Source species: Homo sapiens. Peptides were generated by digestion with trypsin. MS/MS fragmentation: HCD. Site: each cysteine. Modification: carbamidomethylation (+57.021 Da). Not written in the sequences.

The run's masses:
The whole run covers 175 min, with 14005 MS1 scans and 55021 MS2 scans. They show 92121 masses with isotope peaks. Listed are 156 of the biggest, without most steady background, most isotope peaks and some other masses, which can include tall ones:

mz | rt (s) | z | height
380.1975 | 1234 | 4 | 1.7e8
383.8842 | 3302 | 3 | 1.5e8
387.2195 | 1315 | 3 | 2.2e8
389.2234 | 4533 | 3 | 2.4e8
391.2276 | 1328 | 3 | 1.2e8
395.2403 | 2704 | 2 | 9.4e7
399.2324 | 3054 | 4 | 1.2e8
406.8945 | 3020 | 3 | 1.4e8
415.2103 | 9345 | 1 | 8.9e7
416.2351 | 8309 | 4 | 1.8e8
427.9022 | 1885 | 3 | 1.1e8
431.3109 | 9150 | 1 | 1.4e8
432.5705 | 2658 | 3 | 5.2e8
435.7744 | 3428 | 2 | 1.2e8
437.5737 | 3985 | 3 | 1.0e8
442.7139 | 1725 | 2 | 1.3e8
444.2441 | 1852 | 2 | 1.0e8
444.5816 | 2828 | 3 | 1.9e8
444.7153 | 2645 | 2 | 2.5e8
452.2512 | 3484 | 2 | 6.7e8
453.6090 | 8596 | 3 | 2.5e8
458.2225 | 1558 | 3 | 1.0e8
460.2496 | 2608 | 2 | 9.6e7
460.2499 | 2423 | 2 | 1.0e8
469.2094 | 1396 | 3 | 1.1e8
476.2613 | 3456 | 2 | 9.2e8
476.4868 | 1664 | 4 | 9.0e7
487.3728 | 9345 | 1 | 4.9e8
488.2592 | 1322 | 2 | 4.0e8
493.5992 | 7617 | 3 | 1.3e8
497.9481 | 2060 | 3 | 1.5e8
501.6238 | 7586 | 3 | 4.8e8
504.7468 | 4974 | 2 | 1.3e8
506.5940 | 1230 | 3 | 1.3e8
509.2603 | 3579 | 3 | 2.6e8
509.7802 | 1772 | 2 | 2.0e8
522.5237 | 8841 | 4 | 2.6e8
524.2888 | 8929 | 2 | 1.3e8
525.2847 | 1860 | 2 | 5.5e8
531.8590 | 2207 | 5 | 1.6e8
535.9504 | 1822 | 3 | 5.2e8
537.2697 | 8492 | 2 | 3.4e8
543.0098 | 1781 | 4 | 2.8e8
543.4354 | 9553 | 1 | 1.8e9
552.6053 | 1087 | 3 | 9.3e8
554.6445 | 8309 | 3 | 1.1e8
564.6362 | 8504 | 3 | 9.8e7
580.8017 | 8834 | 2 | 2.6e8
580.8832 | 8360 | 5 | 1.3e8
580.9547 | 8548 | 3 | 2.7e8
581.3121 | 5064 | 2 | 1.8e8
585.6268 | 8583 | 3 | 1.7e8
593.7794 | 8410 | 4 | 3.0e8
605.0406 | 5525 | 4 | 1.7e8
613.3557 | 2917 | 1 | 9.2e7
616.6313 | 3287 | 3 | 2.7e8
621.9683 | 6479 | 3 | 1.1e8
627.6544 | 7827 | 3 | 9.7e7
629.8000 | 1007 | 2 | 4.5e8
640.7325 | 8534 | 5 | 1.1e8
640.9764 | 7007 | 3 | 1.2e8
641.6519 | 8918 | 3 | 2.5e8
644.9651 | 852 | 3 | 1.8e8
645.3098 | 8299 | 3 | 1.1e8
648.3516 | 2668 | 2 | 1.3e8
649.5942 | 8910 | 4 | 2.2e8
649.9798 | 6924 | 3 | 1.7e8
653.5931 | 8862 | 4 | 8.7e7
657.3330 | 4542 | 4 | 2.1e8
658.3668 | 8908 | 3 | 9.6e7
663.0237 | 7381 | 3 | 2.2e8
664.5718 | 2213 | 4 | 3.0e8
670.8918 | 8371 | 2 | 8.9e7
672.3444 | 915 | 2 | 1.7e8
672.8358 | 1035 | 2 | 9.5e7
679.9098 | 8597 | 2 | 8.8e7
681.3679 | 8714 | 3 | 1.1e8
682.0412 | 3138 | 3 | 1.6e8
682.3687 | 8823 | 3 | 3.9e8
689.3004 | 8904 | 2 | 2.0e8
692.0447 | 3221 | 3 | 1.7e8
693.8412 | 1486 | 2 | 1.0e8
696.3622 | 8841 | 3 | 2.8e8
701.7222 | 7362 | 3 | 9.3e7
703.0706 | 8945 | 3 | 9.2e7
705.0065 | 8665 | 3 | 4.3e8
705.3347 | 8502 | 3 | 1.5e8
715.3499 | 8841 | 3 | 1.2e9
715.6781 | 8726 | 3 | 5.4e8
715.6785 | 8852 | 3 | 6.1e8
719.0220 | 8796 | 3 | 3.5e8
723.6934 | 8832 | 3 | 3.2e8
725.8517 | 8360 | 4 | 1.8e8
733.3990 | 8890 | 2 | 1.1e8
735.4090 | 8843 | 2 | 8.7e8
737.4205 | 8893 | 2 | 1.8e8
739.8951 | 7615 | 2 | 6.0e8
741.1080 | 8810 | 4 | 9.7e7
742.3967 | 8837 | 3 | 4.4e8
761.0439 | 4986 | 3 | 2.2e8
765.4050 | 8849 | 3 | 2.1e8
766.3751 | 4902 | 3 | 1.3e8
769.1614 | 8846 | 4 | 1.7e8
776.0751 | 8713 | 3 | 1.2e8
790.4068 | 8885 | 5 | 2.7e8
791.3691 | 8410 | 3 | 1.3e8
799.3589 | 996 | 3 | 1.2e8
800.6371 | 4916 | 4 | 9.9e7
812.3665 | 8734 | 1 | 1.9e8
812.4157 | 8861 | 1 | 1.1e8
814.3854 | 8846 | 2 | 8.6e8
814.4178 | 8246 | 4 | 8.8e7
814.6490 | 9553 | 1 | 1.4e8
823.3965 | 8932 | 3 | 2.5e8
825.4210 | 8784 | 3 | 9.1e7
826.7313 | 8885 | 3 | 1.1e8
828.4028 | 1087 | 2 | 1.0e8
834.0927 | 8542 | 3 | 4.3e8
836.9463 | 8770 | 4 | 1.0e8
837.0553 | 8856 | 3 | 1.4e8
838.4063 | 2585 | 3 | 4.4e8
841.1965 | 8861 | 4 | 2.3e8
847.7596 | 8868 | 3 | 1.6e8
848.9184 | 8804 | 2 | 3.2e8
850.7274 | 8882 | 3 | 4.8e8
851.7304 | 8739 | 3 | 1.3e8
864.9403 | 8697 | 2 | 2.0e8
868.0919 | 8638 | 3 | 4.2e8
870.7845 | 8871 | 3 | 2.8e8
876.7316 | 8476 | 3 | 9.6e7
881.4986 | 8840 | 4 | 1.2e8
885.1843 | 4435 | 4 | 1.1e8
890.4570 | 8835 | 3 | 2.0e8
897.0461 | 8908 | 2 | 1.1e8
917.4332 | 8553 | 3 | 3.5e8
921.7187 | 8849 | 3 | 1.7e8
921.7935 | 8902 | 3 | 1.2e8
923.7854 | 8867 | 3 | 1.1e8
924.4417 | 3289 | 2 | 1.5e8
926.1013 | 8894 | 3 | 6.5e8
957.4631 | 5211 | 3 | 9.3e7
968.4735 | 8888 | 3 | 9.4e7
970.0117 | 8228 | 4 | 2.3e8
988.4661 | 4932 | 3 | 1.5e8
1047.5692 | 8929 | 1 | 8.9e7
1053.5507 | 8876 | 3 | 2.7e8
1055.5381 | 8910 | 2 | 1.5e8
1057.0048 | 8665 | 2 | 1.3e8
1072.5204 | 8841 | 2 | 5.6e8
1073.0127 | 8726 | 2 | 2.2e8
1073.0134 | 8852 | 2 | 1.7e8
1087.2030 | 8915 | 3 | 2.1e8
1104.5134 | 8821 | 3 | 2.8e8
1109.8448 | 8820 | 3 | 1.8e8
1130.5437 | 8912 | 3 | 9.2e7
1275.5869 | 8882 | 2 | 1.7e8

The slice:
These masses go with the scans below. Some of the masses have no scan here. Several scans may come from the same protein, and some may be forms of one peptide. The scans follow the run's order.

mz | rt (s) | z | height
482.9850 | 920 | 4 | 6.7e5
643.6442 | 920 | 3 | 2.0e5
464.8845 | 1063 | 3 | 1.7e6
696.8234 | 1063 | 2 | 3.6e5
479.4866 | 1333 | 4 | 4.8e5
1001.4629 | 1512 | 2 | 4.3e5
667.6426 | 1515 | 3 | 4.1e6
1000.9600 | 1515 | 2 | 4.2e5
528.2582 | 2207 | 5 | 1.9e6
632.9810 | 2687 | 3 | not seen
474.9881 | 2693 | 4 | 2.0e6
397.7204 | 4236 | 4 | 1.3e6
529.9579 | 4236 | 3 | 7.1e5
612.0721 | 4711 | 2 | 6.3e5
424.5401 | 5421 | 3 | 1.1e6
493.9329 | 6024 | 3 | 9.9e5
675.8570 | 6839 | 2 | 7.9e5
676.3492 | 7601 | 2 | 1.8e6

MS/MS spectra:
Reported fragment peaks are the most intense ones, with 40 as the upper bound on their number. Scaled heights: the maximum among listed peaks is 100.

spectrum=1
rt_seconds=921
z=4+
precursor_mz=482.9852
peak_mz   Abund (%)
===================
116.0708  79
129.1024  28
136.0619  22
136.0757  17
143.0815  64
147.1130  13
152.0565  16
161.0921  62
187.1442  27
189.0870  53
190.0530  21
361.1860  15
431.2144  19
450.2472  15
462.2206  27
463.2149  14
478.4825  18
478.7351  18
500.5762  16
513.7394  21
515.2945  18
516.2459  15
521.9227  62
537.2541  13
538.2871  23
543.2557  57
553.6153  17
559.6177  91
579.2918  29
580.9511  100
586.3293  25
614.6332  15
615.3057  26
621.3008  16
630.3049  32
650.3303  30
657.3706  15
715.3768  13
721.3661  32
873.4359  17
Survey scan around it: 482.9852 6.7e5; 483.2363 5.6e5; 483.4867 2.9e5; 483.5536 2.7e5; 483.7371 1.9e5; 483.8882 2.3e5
Marked peaks: 147.1130 = y(1) +K, 450.2472 = y(3) +M(ox)R, 579.2918 = y(4) +E, 650.3303 = y(5) +A, 721.3661 = y(6) +A, 361.1860 = y(6)^2, 463.2149 = y(8)^2 +GM(ox), 513.7394 = y(9)^2 +T, 543.2557 = y(14)^3, 580.9511 = y(15)^3 +I, 614.6332 = y(16)^3 +T, 189.0870 = b(2) +ST, 586.3293 = b(5) +IQR, 129.1024 = y(1)-H2O, 515.2945 = y(4)-CH4SO, 657.3706 = y(6)-CH4SO, 431.2144 = y(8)-CH4SO^2, 161.0921 = a(2), 478.4825 = prec-H2O^4, 143.0815 = int. AA, 478.7351 = prec-H2O^4 iso1
Candidate: STIQRSTETGM(ox)AAEM(ox)RK, 99%
Source protein: Regulating synaptic membrane exocytosis protein 1 (RIMS1, Q86UR5)

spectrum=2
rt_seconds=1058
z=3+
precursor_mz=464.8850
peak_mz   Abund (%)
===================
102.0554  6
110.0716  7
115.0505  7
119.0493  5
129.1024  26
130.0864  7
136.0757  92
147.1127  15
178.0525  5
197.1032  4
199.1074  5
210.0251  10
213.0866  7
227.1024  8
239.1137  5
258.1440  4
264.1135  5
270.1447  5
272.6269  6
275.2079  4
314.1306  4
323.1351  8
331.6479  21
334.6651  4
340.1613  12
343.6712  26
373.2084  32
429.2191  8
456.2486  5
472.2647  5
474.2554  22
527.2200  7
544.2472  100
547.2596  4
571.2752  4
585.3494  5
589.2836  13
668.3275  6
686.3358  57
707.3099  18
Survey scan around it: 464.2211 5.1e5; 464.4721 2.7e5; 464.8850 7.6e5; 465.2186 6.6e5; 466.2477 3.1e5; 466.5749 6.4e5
Marked peaks: 147.1127 = y(1) +K, 373.2084 = y(3) +PE, 474.2554 = y(4) +T, 589.2836 = y(5) +D, 686.3358 = y(6) +P, 343.6712 = y(6)^2, 429.2191 = b(4), 544.2472 = b(5) +D, 272.6269 = b(5)^2, 707.3099 = b(6) +Y, 129.1024 = y(1)-H2O, 130.0864 = y(1)-NH3, 258.1440 = y(2)-H2O, 456.2486 = y(4)-H2O, 571.2752 = y(5)-H2O, 668.3275 = y(6)-H2O, 334.6651 = y(6)-H2O^2, 197.1032 = b(2)-NH3, 527.2200 = b(5)-NH3, 264.1135 = b(5)-NH3^2, 199.1074 = int. TP, 213.0866 = int. PD, 227.1024 = int. PE, 102.0554 = imm. E, 136.0757 = imm. Y
Candidate: GRSQDYPDTPEK, 99%
Source protein: Regulating synaptic membrane exocytosis protein 1 (RIMS1, Q86UR5)

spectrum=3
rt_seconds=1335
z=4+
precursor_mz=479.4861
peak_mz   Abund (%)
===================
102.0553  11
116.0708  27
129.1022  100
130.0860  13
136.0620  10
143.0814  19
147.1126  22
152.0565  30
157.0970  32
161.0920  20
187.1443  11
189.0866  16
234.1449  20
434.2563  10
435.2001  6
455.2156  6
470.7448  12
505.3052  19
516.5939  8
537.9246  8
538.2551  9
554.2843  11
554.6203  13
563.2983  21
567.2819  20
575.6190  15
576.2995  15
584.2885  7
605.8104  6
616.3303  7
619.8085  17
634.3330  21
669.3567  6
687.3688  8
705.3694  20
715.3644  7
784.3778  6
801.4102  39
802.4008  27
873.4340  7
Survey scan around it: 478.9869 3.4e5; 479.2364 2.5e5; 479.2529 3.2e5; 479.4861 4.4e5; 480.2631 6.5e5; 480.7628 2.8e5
Marked peaks: 147.1126 = y(1) +K, 434.2563 = y(3) +MR, 563.2983 = y(4) +E, 634.3330 = y(5) +A, 705.3694 = y(6) +A, 455.2156 = y(8)^2 +GM(ox), 537.9246 = y(14)^3, 575.6190 = y(15)^3 +I, 189.0866 = b(2) +ST, 129.1022 = y(1)-H2O, 130.0860 = y(1)-NH3, 616.3303 = y(5)-H2O, 161.0920 = a(2), 102.0553 = imm. E, 538.2551 = y(14)^3 iso1
Candidate: STIQRSTETGM(ox)AAEMRK isolated at M+2, 99%
Source protein: Regulating synaptic membrane exocytosis protein 1 (RIMS1, Q86UR5)

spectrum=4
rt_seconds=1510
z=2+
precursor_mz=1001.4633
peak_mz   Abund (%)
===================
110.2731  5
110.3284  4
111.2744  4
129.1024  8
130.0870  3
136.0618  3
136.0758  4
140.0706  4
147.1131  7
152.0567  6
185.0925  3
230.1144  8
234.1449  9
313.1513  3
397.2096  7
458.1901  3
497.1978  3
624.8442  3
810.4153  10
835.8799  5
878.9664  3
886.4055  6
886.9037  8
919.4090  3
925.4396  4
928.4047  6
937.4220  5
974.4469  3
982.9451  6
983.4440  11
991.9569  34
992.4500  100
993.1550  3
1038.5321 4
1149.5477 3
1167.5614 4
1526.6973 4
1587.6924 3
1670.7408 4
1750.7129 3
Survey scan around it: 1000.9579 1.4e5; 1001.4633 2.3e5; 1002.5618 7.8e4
Marked peaks: 147.1131 = y(1) +K, 234.1449 = y(2) +S, 397.2096 = y(3) +Y, 810.4153 = y(6) +REQ, 925.4396 = y(7) +D, 1038.5321 = y(8) +L, 1167.5614 = y(9) +E, 1526.6973 = y(13), 1670.7408 = y(15) +GS, 835.8799 = y(15)^2, 886.4055 = y(16)^2 +T, 230.1144 = b(2) +QT, 129.1024 = y(1)-H2O, 130.0870 = y(1)-NH3, 1149.5477 = y(9)-H2O, 928.4047 = y(17)-NH3^2, 313.1513 = b(3)-H2O, 458.1901 = b(5)-NH3, 1587.6924 = b(15)-NH3, 919.4090 = b(17)-NH3^2, 991.9569 = prec-H2O^2, 992.4500 = prec-NH3^2, 136.0758 = imm. Y, 886.9037 = y(16)^2 iso1
Candidate: QTTGSGSSQELDREQYSK isolated at M+1, 99%
Source protein: Regulating synaptic membrane exocytosis protein 1 (RIMS1, Q86UR5)

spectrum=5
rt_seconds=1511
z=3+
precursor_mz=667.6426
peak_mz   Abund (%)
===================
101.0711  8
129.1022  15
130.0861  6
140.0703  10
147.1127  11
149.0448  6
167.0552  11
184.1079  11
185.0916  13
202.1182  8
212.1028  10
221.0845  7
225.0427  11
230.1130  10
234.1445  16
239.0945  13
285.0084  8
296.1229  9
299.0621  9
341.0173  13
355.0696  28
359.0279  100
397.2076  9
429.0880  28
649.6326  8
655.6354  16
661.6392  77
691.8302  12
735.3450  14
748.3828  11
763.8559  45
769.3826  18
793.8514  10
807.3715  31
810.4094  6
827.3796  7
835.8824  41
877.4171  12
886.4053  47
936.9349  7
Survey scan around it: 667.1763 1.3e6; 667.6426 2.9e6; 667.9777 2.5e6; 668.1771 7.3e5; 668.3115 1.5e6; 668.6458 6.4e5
Marked peaks: 147.1127 = y(1) +K, 234.1445 = y(2) +S, 397.2076 = y(3) +Y, 810.4094 = y(6) +REQ, 691.8302 = y(11)^2, 735.3450 = y(12)^2 +S, 763.8559 = y(13)^2 +G, 807.3715 = y(14)^2 +S, 835.8824 = y(15)^2 +G, 886.4053 = y(16)^2 +T, 936.9349 = y(17)^2 +T, 230.1130 = b(2) +QT, 129.1022 = y(1)-H2O, 130.0861 = y(1)-NH3, 212.1028 = b(2)-H2O, 793.8514 = b(15)-H2O^2, 101.0711 = a(1), 202.1182 = a(2), 661.6392 = prec-H2O^3
Candidate: QTTGSGSSQELDREQYSK, 99%
Source protein: Regulating synaptic membrane exocytosis protein 1 (RIMS1, Q86UR5)

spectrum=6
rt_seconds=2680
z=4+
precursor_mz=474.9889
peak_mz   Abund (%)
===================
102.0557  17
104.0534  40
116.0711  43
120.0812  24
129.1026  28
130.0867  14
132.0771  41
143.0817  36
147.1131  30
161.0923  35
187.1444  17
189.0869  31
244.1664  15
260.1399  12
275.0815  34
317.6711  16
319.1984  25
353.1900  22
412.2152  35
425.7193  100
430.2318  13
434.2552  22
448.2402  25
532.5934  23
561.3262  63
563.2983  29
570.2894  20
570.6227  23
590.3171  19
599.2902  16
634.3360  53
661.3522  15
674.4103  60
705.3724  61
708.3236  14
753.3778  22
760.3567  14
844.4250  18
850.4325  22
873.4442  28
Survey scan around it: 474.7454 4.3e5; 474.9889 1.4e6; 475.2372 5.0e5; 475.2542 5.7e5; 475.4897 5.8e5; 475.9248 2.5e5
Against scan 1, the neutral mass is about 31.99 Da lighter. Recurring here: that scan's b(2) and y(1). Moved by the same mass, divided by the ion's charge: scan 1's y(14)^3 to 532.5934, y(15)^3 to 570.2894.
Marked peaks: 147.1131 = y(1) +K, 434.2552 = y(3) +MR, 563.2983 = y(4) +E, 634.3360 = y(5) +A, 317.6711 = y(5)^2, 705.3724 = y(6) +A, 353.1900 = y(6)^2, 532.5934 = y(14)^3, 570.2894 = y(15)^3 +I, 189.0869 = b(2) +ST, 430.2318 = b(4) +IQ, 129.1026 = y(1)-H2O, 130.0867 = y(1)-NH3, 412.2152 = b(4)-H2O, 161.0923 = a(2), 102.0557 = imm. E, 104.0534 = imm. M, 570.6227 = y(15)^3 iso1
Candidate: STIQRSTETGMAAEMRK, 90%
Source protein: Regulating synaptic membrane exocytosis protein 1 (RIMS1, Q86UR5)
Likely co-fragmented peptide: NCLLETAK (2+), giving 275.0815 = b(2), 319.1984 = y(3), 448.2402 = y(4), 561.3262 = y(5), 674.4103 = y(6)

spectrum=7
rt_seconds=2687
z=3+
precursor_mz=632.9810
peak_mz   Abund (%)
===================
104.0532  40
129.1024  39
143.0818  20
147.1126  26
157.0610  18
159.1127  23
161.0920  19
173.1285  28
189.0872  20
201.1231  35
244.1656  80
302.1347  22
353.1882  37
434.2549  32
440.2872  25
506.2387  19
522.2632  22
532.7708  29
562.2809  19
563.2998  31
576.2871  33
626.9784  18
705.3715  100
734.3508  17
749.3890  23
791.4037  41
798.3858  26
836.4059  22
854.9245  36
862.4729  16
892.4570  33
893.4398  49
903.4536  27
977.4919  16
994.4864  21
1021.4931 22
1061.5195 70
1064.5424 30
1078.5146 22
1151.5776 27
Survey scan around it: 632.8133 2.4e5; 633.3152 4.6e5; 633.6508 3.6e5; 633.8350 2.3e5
The same neutral mass as scan 6, in a different charge state and at about the same time. Shared peaks include that scan's b(2), y(1), y(3), y(4), y(6) and y(6)^2.
Marked peaks: 147.1126 = y(1) +K, 434.2549 = y(3) +MR, 563.2998 = y(4) +E, 705.3715 = y(6) +AA, 353.1882 = y(6)^2, 836.4059 = y(7) +M, 893.4398 = y(8) +G, 994.4864 = y(9) +T, 734.3508 = y(13)^2, 798.3858 = y(14)^2 +Q, 854.9245 = y(15)^2 +I, 189.0872 = b(2) +ST, 903.4536 = b(8), 1061.5195 = b(10) +TG, 129.1024 = y(1)-H2O, 522.2632 = b(10)-H2O^2, 161.0920 = a(2), 626.9784 = prec-H2O^3, 143.0818 = int. AA, 104.0532 = imm. M
Candidate: STIQRSTETGMAAEMRK, 99%
Source protein: Regulating synaptic membrane exocytosis protein 1 (RIMS1, Q86UR5)
Likely co-fragmented peptide: ISSDLDGHPVPK (2+), giving 201.1231 = b(2), 244.1656 = y(2), 440.2872 = y(4), 749.3890 = y(7), 862.4729 = y(8), 1021.4931 = b(10), 1064.5424 = y(10)

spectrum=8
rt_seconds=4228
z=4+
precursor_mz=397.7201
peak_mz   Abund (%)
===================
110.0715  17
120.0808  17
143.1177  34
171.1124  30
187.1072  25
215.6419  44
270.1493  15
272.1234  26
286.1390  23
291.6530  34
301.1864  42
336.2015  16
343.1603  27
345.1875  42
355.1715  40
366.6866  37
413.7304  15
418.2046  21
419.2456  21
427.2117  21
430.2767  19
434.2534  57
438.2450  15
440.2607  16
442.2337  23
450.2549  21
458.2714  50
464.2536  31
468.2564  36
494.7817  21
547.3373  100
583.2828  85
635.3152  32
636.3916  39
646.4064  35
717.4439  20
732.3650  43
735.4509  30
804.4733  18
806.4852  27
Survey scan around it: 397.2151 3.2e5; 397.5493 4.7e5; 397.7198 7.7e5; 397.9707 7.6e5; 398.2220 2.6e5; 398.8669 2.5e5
Marked peaks: 434.2534 = y(3) +MRK, 547.3373 = y(4) +L, 646.4064 = y(5) +V, 717.4439 = y(6) +A, 804.4733 = y(7) +S, 494.7817 = y(9)^2 +PS, 355.1715 = b(3)-NH3, 468.2564 = b(4)-NH3, 583.2828 = b(5)-NH3, 291.6530 = b(5)-H2O^2, 427.2117 = b(8)-H2O^2, 143.1177 = int. AV-CO, 171.1124 = int. AV, 272.1234 = int. PSS, 343.1603 = int. PSSA
Candidate: QSRLDPSSAVLMRK, 99%
Source protein: Regulating synaptic membrane exocytosis protein 1 (RIMS1, Q86UR5)

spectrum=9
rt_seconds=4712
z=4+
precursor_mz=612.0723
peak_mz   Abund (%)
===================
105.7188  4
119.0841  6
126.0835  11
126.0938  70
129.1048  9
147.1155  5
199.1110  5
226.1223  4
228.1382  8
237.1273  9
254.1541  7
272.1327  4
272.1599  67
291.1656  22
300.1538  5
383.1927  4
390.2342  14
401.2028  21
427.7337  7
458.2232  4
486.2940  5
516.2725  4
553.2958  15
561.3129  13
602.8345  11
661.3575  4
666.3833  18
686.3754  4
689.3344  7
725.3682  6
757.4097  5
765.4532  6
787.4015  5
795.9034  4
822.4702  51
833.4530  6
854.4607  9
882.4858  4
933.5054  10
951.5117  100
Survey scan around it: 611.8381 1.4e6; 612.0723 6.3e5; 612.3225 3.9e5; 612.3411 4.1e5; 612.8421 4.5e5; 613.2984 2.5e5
Marked peaks: 147.1155 = y(1) +K, 486.2940 = y(4) +PEL, 686.3754 = y(6) +EA, 757.4097 = y(7) +A, 854.4607 = y(8) +P, 427.7337 = y(8)^2, 833.4530 = y(16)^2, 458.2232 = b(4), 795.9034 = b(15)^2, 689.3344 = b(13)-NH3^2, 787.4015 = b(15)-NH3^2
Candidate: QLTN(deam)HSPPAPRHGPVPAEAPELK isolated at M+1, 75%; Q(deam)LTNHSPPAPRHGPVPAEAPELK isolated at M+1, 10%
Source protein: Regulating synaptic membrane exocytosis protein 1 (RIMS1, Q86UR5)

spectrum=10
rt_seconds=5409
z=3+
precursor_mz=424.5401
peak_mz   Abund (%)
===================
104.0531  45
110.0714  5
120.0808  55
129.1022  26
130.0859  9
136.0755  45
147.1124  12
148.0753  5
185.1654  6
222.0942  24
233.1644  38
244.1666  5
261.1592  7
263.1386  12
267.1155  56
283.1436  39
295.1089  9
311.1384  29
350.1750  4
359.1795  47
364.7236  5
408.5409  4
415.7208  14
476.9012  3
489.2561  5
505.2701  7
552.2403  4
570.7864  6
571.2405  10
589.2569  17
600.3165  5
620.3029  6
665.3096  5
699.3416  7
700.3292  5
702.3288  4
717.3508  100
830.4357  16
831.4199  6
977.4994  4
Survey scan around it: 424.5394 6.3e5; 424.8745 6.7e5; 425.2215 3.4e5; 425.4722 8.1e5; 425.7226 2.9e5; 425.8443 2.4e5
Marked peaks: 147.1124 = y(1) +K, 505.2701 = y(4) +RSD, 620.3029 = y(5) +D, 717.3508 = y(6) +P, 359.1795 = y(6)^2, 830.4357 = y(7) +L, 415.7208 = y(7)^2, 977.4994 = y(8) +F, 489.2561 = y(8)^2, 570.7864 = y(9)^2 +Y, 295.1089 = b(2) +MY, 129.1022 = y(1)-H2O, 130.0859 = y(1)-NH3, 699.3416 = y(6)-H2O, 700.3292 = y(6)-NH3, 350.1750 = y(6)-H2O^2, 267.1155 = a(2), 233.1644 = int. FL-CO, 261.1592 = int. FL, 283.1436 = int. YF-CO, 311.1384 = int. YF, 104.0531 = imm. M, 120.0808 = imm. F, 136.0755 = imm. Y
Candidate: MYFLPDRSDK, 99%
Source protein: Regulating synaptic membrane exocytosis protein 1 (RIMS1, Q86UR5)

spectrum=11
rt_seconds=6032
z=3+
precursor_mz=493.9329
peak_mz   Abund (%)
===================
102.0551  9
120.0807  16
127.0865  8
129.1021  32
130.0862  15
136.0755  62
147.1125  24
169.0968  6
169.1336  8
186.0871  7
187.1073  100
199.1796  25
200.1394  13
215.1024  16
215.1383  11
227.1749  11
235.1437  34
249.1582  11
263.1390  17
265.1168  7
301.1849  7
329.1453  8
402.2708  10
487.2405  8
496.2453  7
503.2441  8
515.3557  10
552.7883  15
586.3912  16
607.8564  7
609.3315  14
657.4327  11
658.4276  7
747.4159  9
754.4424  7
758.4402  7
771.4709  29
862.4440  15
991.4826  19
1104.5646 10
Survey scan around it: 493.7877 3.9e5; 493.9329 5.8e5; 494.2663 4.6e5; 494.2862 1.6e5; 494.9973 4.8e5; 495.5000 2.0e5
Marked peaks: 147.1125 = y(1) +K, 747.4159 = y(7), 862.4440 = y(8) +N(deam), 991.4826 = y(9) +E, 496.2453 = y(9)^2, 1104.5646 = y(10) +L, 552.7883 = y(10)^2, 609.3315 = y(11)^2 +L, 263.1390 = b(2) +VY, 129.1021 = y(1)-H2O, 130.0862 = y(1)-NH3, 487.2405 = y(9)-H2O^2, 235.1437 = a(2), 102.0551 = imm. E, 136.0755 = imm. Y
Candidate: VYLLEN(deam)GACIAKK, 85%; VYLLEN(deam)GACLAKK, 15%
I/L variants: identical fragment masses.
Source protein: Regulating synaptic membrane exocytosis protein 1 (RIMS1, Q86UR5) (or a close relative)

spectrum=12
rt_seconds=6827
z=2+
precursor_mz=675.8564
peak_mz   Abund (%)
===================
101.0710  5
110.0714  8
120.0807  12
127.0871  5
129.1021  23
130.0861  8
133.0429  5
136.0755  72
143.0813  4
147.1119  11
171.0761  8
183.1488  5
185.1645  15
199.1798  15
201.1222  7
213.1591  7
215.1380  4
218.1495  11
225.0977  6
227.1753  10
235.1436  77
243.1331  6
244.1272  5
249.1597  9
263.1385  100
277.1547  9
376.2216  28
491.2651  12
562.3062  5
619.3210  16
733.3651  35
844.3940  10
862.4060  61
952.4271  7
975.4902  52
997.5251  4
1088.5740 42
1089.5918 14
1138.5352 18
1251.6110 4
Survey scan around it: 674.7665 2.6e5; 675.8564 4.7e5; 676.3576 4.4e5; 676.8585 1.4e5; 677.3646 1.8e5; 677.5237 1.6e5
Relative to scan 11, this peptide measures about 129.08 Da lighter. Shared peaks include that scan's b(2) and y(1). Moved by the same mass: that scan's y(8) to 733.3651 (y(7) here), y(9) to 862.4060 (y(8) here), y(10) to 975.4902 (y(9) here).
Marked peaks: 147.1119 = y(1) +K, 218.1495 = y(2) +A, 491.2651 = y(4) +CI, 562.3062 = y(5) +A, 619.3210 = y(6) +G, 733.3651 = y(7) +N, 862.4060 = y(8) +E, 975.4902 = y(9) +L, 1088.5740 = y(10) +L, 263.1385 = b(2) +VY, 376.2216 = b(3) +L, 129.1021 = y(1)-H2O, 130.0861 = y(1)-NH3, 201.1222 = y(2)-NH3, 844.3940 = y(8)-H2O, 235.1436 = a(2), 199.1798 = int. LL-CO, 215.1380 = int. LE-CO, 227.1753 = int. LL, 243.1331 = int. LE, 249.1597 = int. YL-CO, 277.1547 = int. YL, 133.0429 = imm. C(cam), 136.0755 = imm. Y
Candidate: VYLLENGACIAK, 75%; VYLLENGACLAK, 25%
I/L variants: identical fragment masses.
Source protein: Regulating synaptic membrane exocytosis protein 1 (RIMS1, Q86UR5) (or a close relative)

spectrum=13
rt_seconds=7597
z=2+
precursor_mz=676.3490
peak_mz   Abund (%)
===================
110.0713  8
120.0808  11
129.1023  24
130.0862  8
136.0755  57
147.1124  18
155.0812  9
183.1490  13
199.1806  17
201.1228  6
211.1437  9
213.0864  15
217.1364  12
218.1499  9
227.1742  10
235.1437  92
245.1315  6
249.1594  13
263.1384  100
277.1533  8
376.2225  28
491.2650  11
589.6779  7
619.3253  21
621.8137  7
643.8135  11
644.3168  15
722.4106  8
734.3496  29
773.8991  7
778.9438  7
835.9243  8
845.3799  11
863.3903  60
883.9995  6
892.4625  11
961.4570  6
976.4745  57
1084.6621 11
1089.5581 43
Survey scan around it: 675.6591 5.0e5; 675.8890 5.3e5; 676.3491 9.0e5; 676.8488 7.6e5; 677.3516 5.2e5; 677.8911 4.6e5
Compared with scan 11, this peptide measures about 128.09 Da lighter. The peaks in common include that scan's b(2) and y(1). Moved by the same mass: that scan's y(7) to 619.3253 (y(6) here), y(8) to 734.3496 (y(7) here), y(9) to 863.3903 (y(8) here), y(10) to 976.4745 (y(9) here).
Marked peaks: 147.1124 = y(1) +K, 218.1499 = y(2) +A, 491.2650 = y(4) +CI, 619.3253 = y(6) +GA, 734.3496 = y(7) +N(deam), 863.3903 = y(8) +E, 976.4745 = y(9) +L, 1089.5581 = y(10) +L, 263.1384 = b(2) +VY, 376.2225 = b(3) +L, 129.1023 = y(1)-H2O, 130.0862 = y(1)-NH3, 201.1228 = y(2)-NH3, 845.3799 = y(8)-H2O, 235.1437 = a(2), 199.1806 = int. LL-CO, 227.1742 = int. LL, 249.1594 = int. YL-CO, 277.1533 = int. YL, 136.0755 = imm. Y
Candidate: VYLLEN(deam)GACIAK, 85%; VYLLEN(deam)GACLAK, 15%
I/L variants: identical fragment masses.
Source protein: Regulating synaptic membrane exocytosis protein 1 (RIMS1, Q86UR5) (or a close relative)

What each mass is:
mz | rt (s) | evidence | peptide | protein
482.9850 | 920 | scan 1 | STIQRSTETGM(ox)AAEM(ox)RK | RIMS1
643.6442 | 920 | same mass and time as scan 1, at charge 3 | STIQRSTETGM(ox)AAEM(ox)RK | RIMS1
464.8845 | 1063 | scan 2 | GRSQDYPDTPEK | RIMS1
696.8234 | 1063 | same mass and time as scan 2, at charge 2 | GRSQDYPDTPEK | RIMS1
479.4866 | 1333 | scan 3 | STIQRSTETGM(ox)AAEMRK isolated at M+2 | RIMS1
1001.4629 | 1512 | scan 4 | QTTGSGSSQELDREQYSK isolated at M+1 | RIMS1
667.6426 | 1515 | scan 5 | QTTGSGSSQELDREQYSK | RIMS1
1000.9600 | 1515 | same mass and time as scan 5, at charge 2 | QTTGSGSSQELDREQYSK | RIMS1
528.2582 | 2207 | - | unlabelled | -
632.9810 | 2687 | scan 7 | STIQRSTETGMAAEMRK | RIMS1
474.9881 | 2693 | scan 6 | STIQRSTETGMAAEMRK | RIMS1
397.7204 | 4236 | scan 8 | QSRLDPSSAVLMRK | RIMS1
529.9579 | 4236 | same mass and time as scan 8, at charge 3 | QSRLDPSSAVLMRK | RIMS1
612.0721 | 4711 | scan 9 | QLTN(deam)HSPPAPRHGPVPAEAPELK isolated at M+1 (uncertain) | RIMS1
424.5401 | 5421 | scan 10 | MYFLPDRSDK | RIMS1
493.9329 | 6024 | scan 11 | VYLLEN(deam)GACIAKK | RIMS1 (or a close relative)
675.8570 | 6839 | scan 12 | VYLLENGACIAK (I or L uncertain) | RIMS1 (or a close relative)
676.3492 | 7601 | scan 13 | VYLLEN(deam)GACIAK | RIMS1 (or a close relative)

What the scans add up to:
- Scans 1, 2, 3, 4, 5, 6, 7, 8, 9, 10, 11, 12 and 13: 8 peptides of Regulating synaptic membrane exocytosis protein 1 (RIMS1, Q86UR5). These scans cover residues 322-333, 443-465, 473-486, 784-793, 1304-1321, 1464-1480 and 1579-1591 of its 1692 residues. 2 of the peptides could also come from a close relative.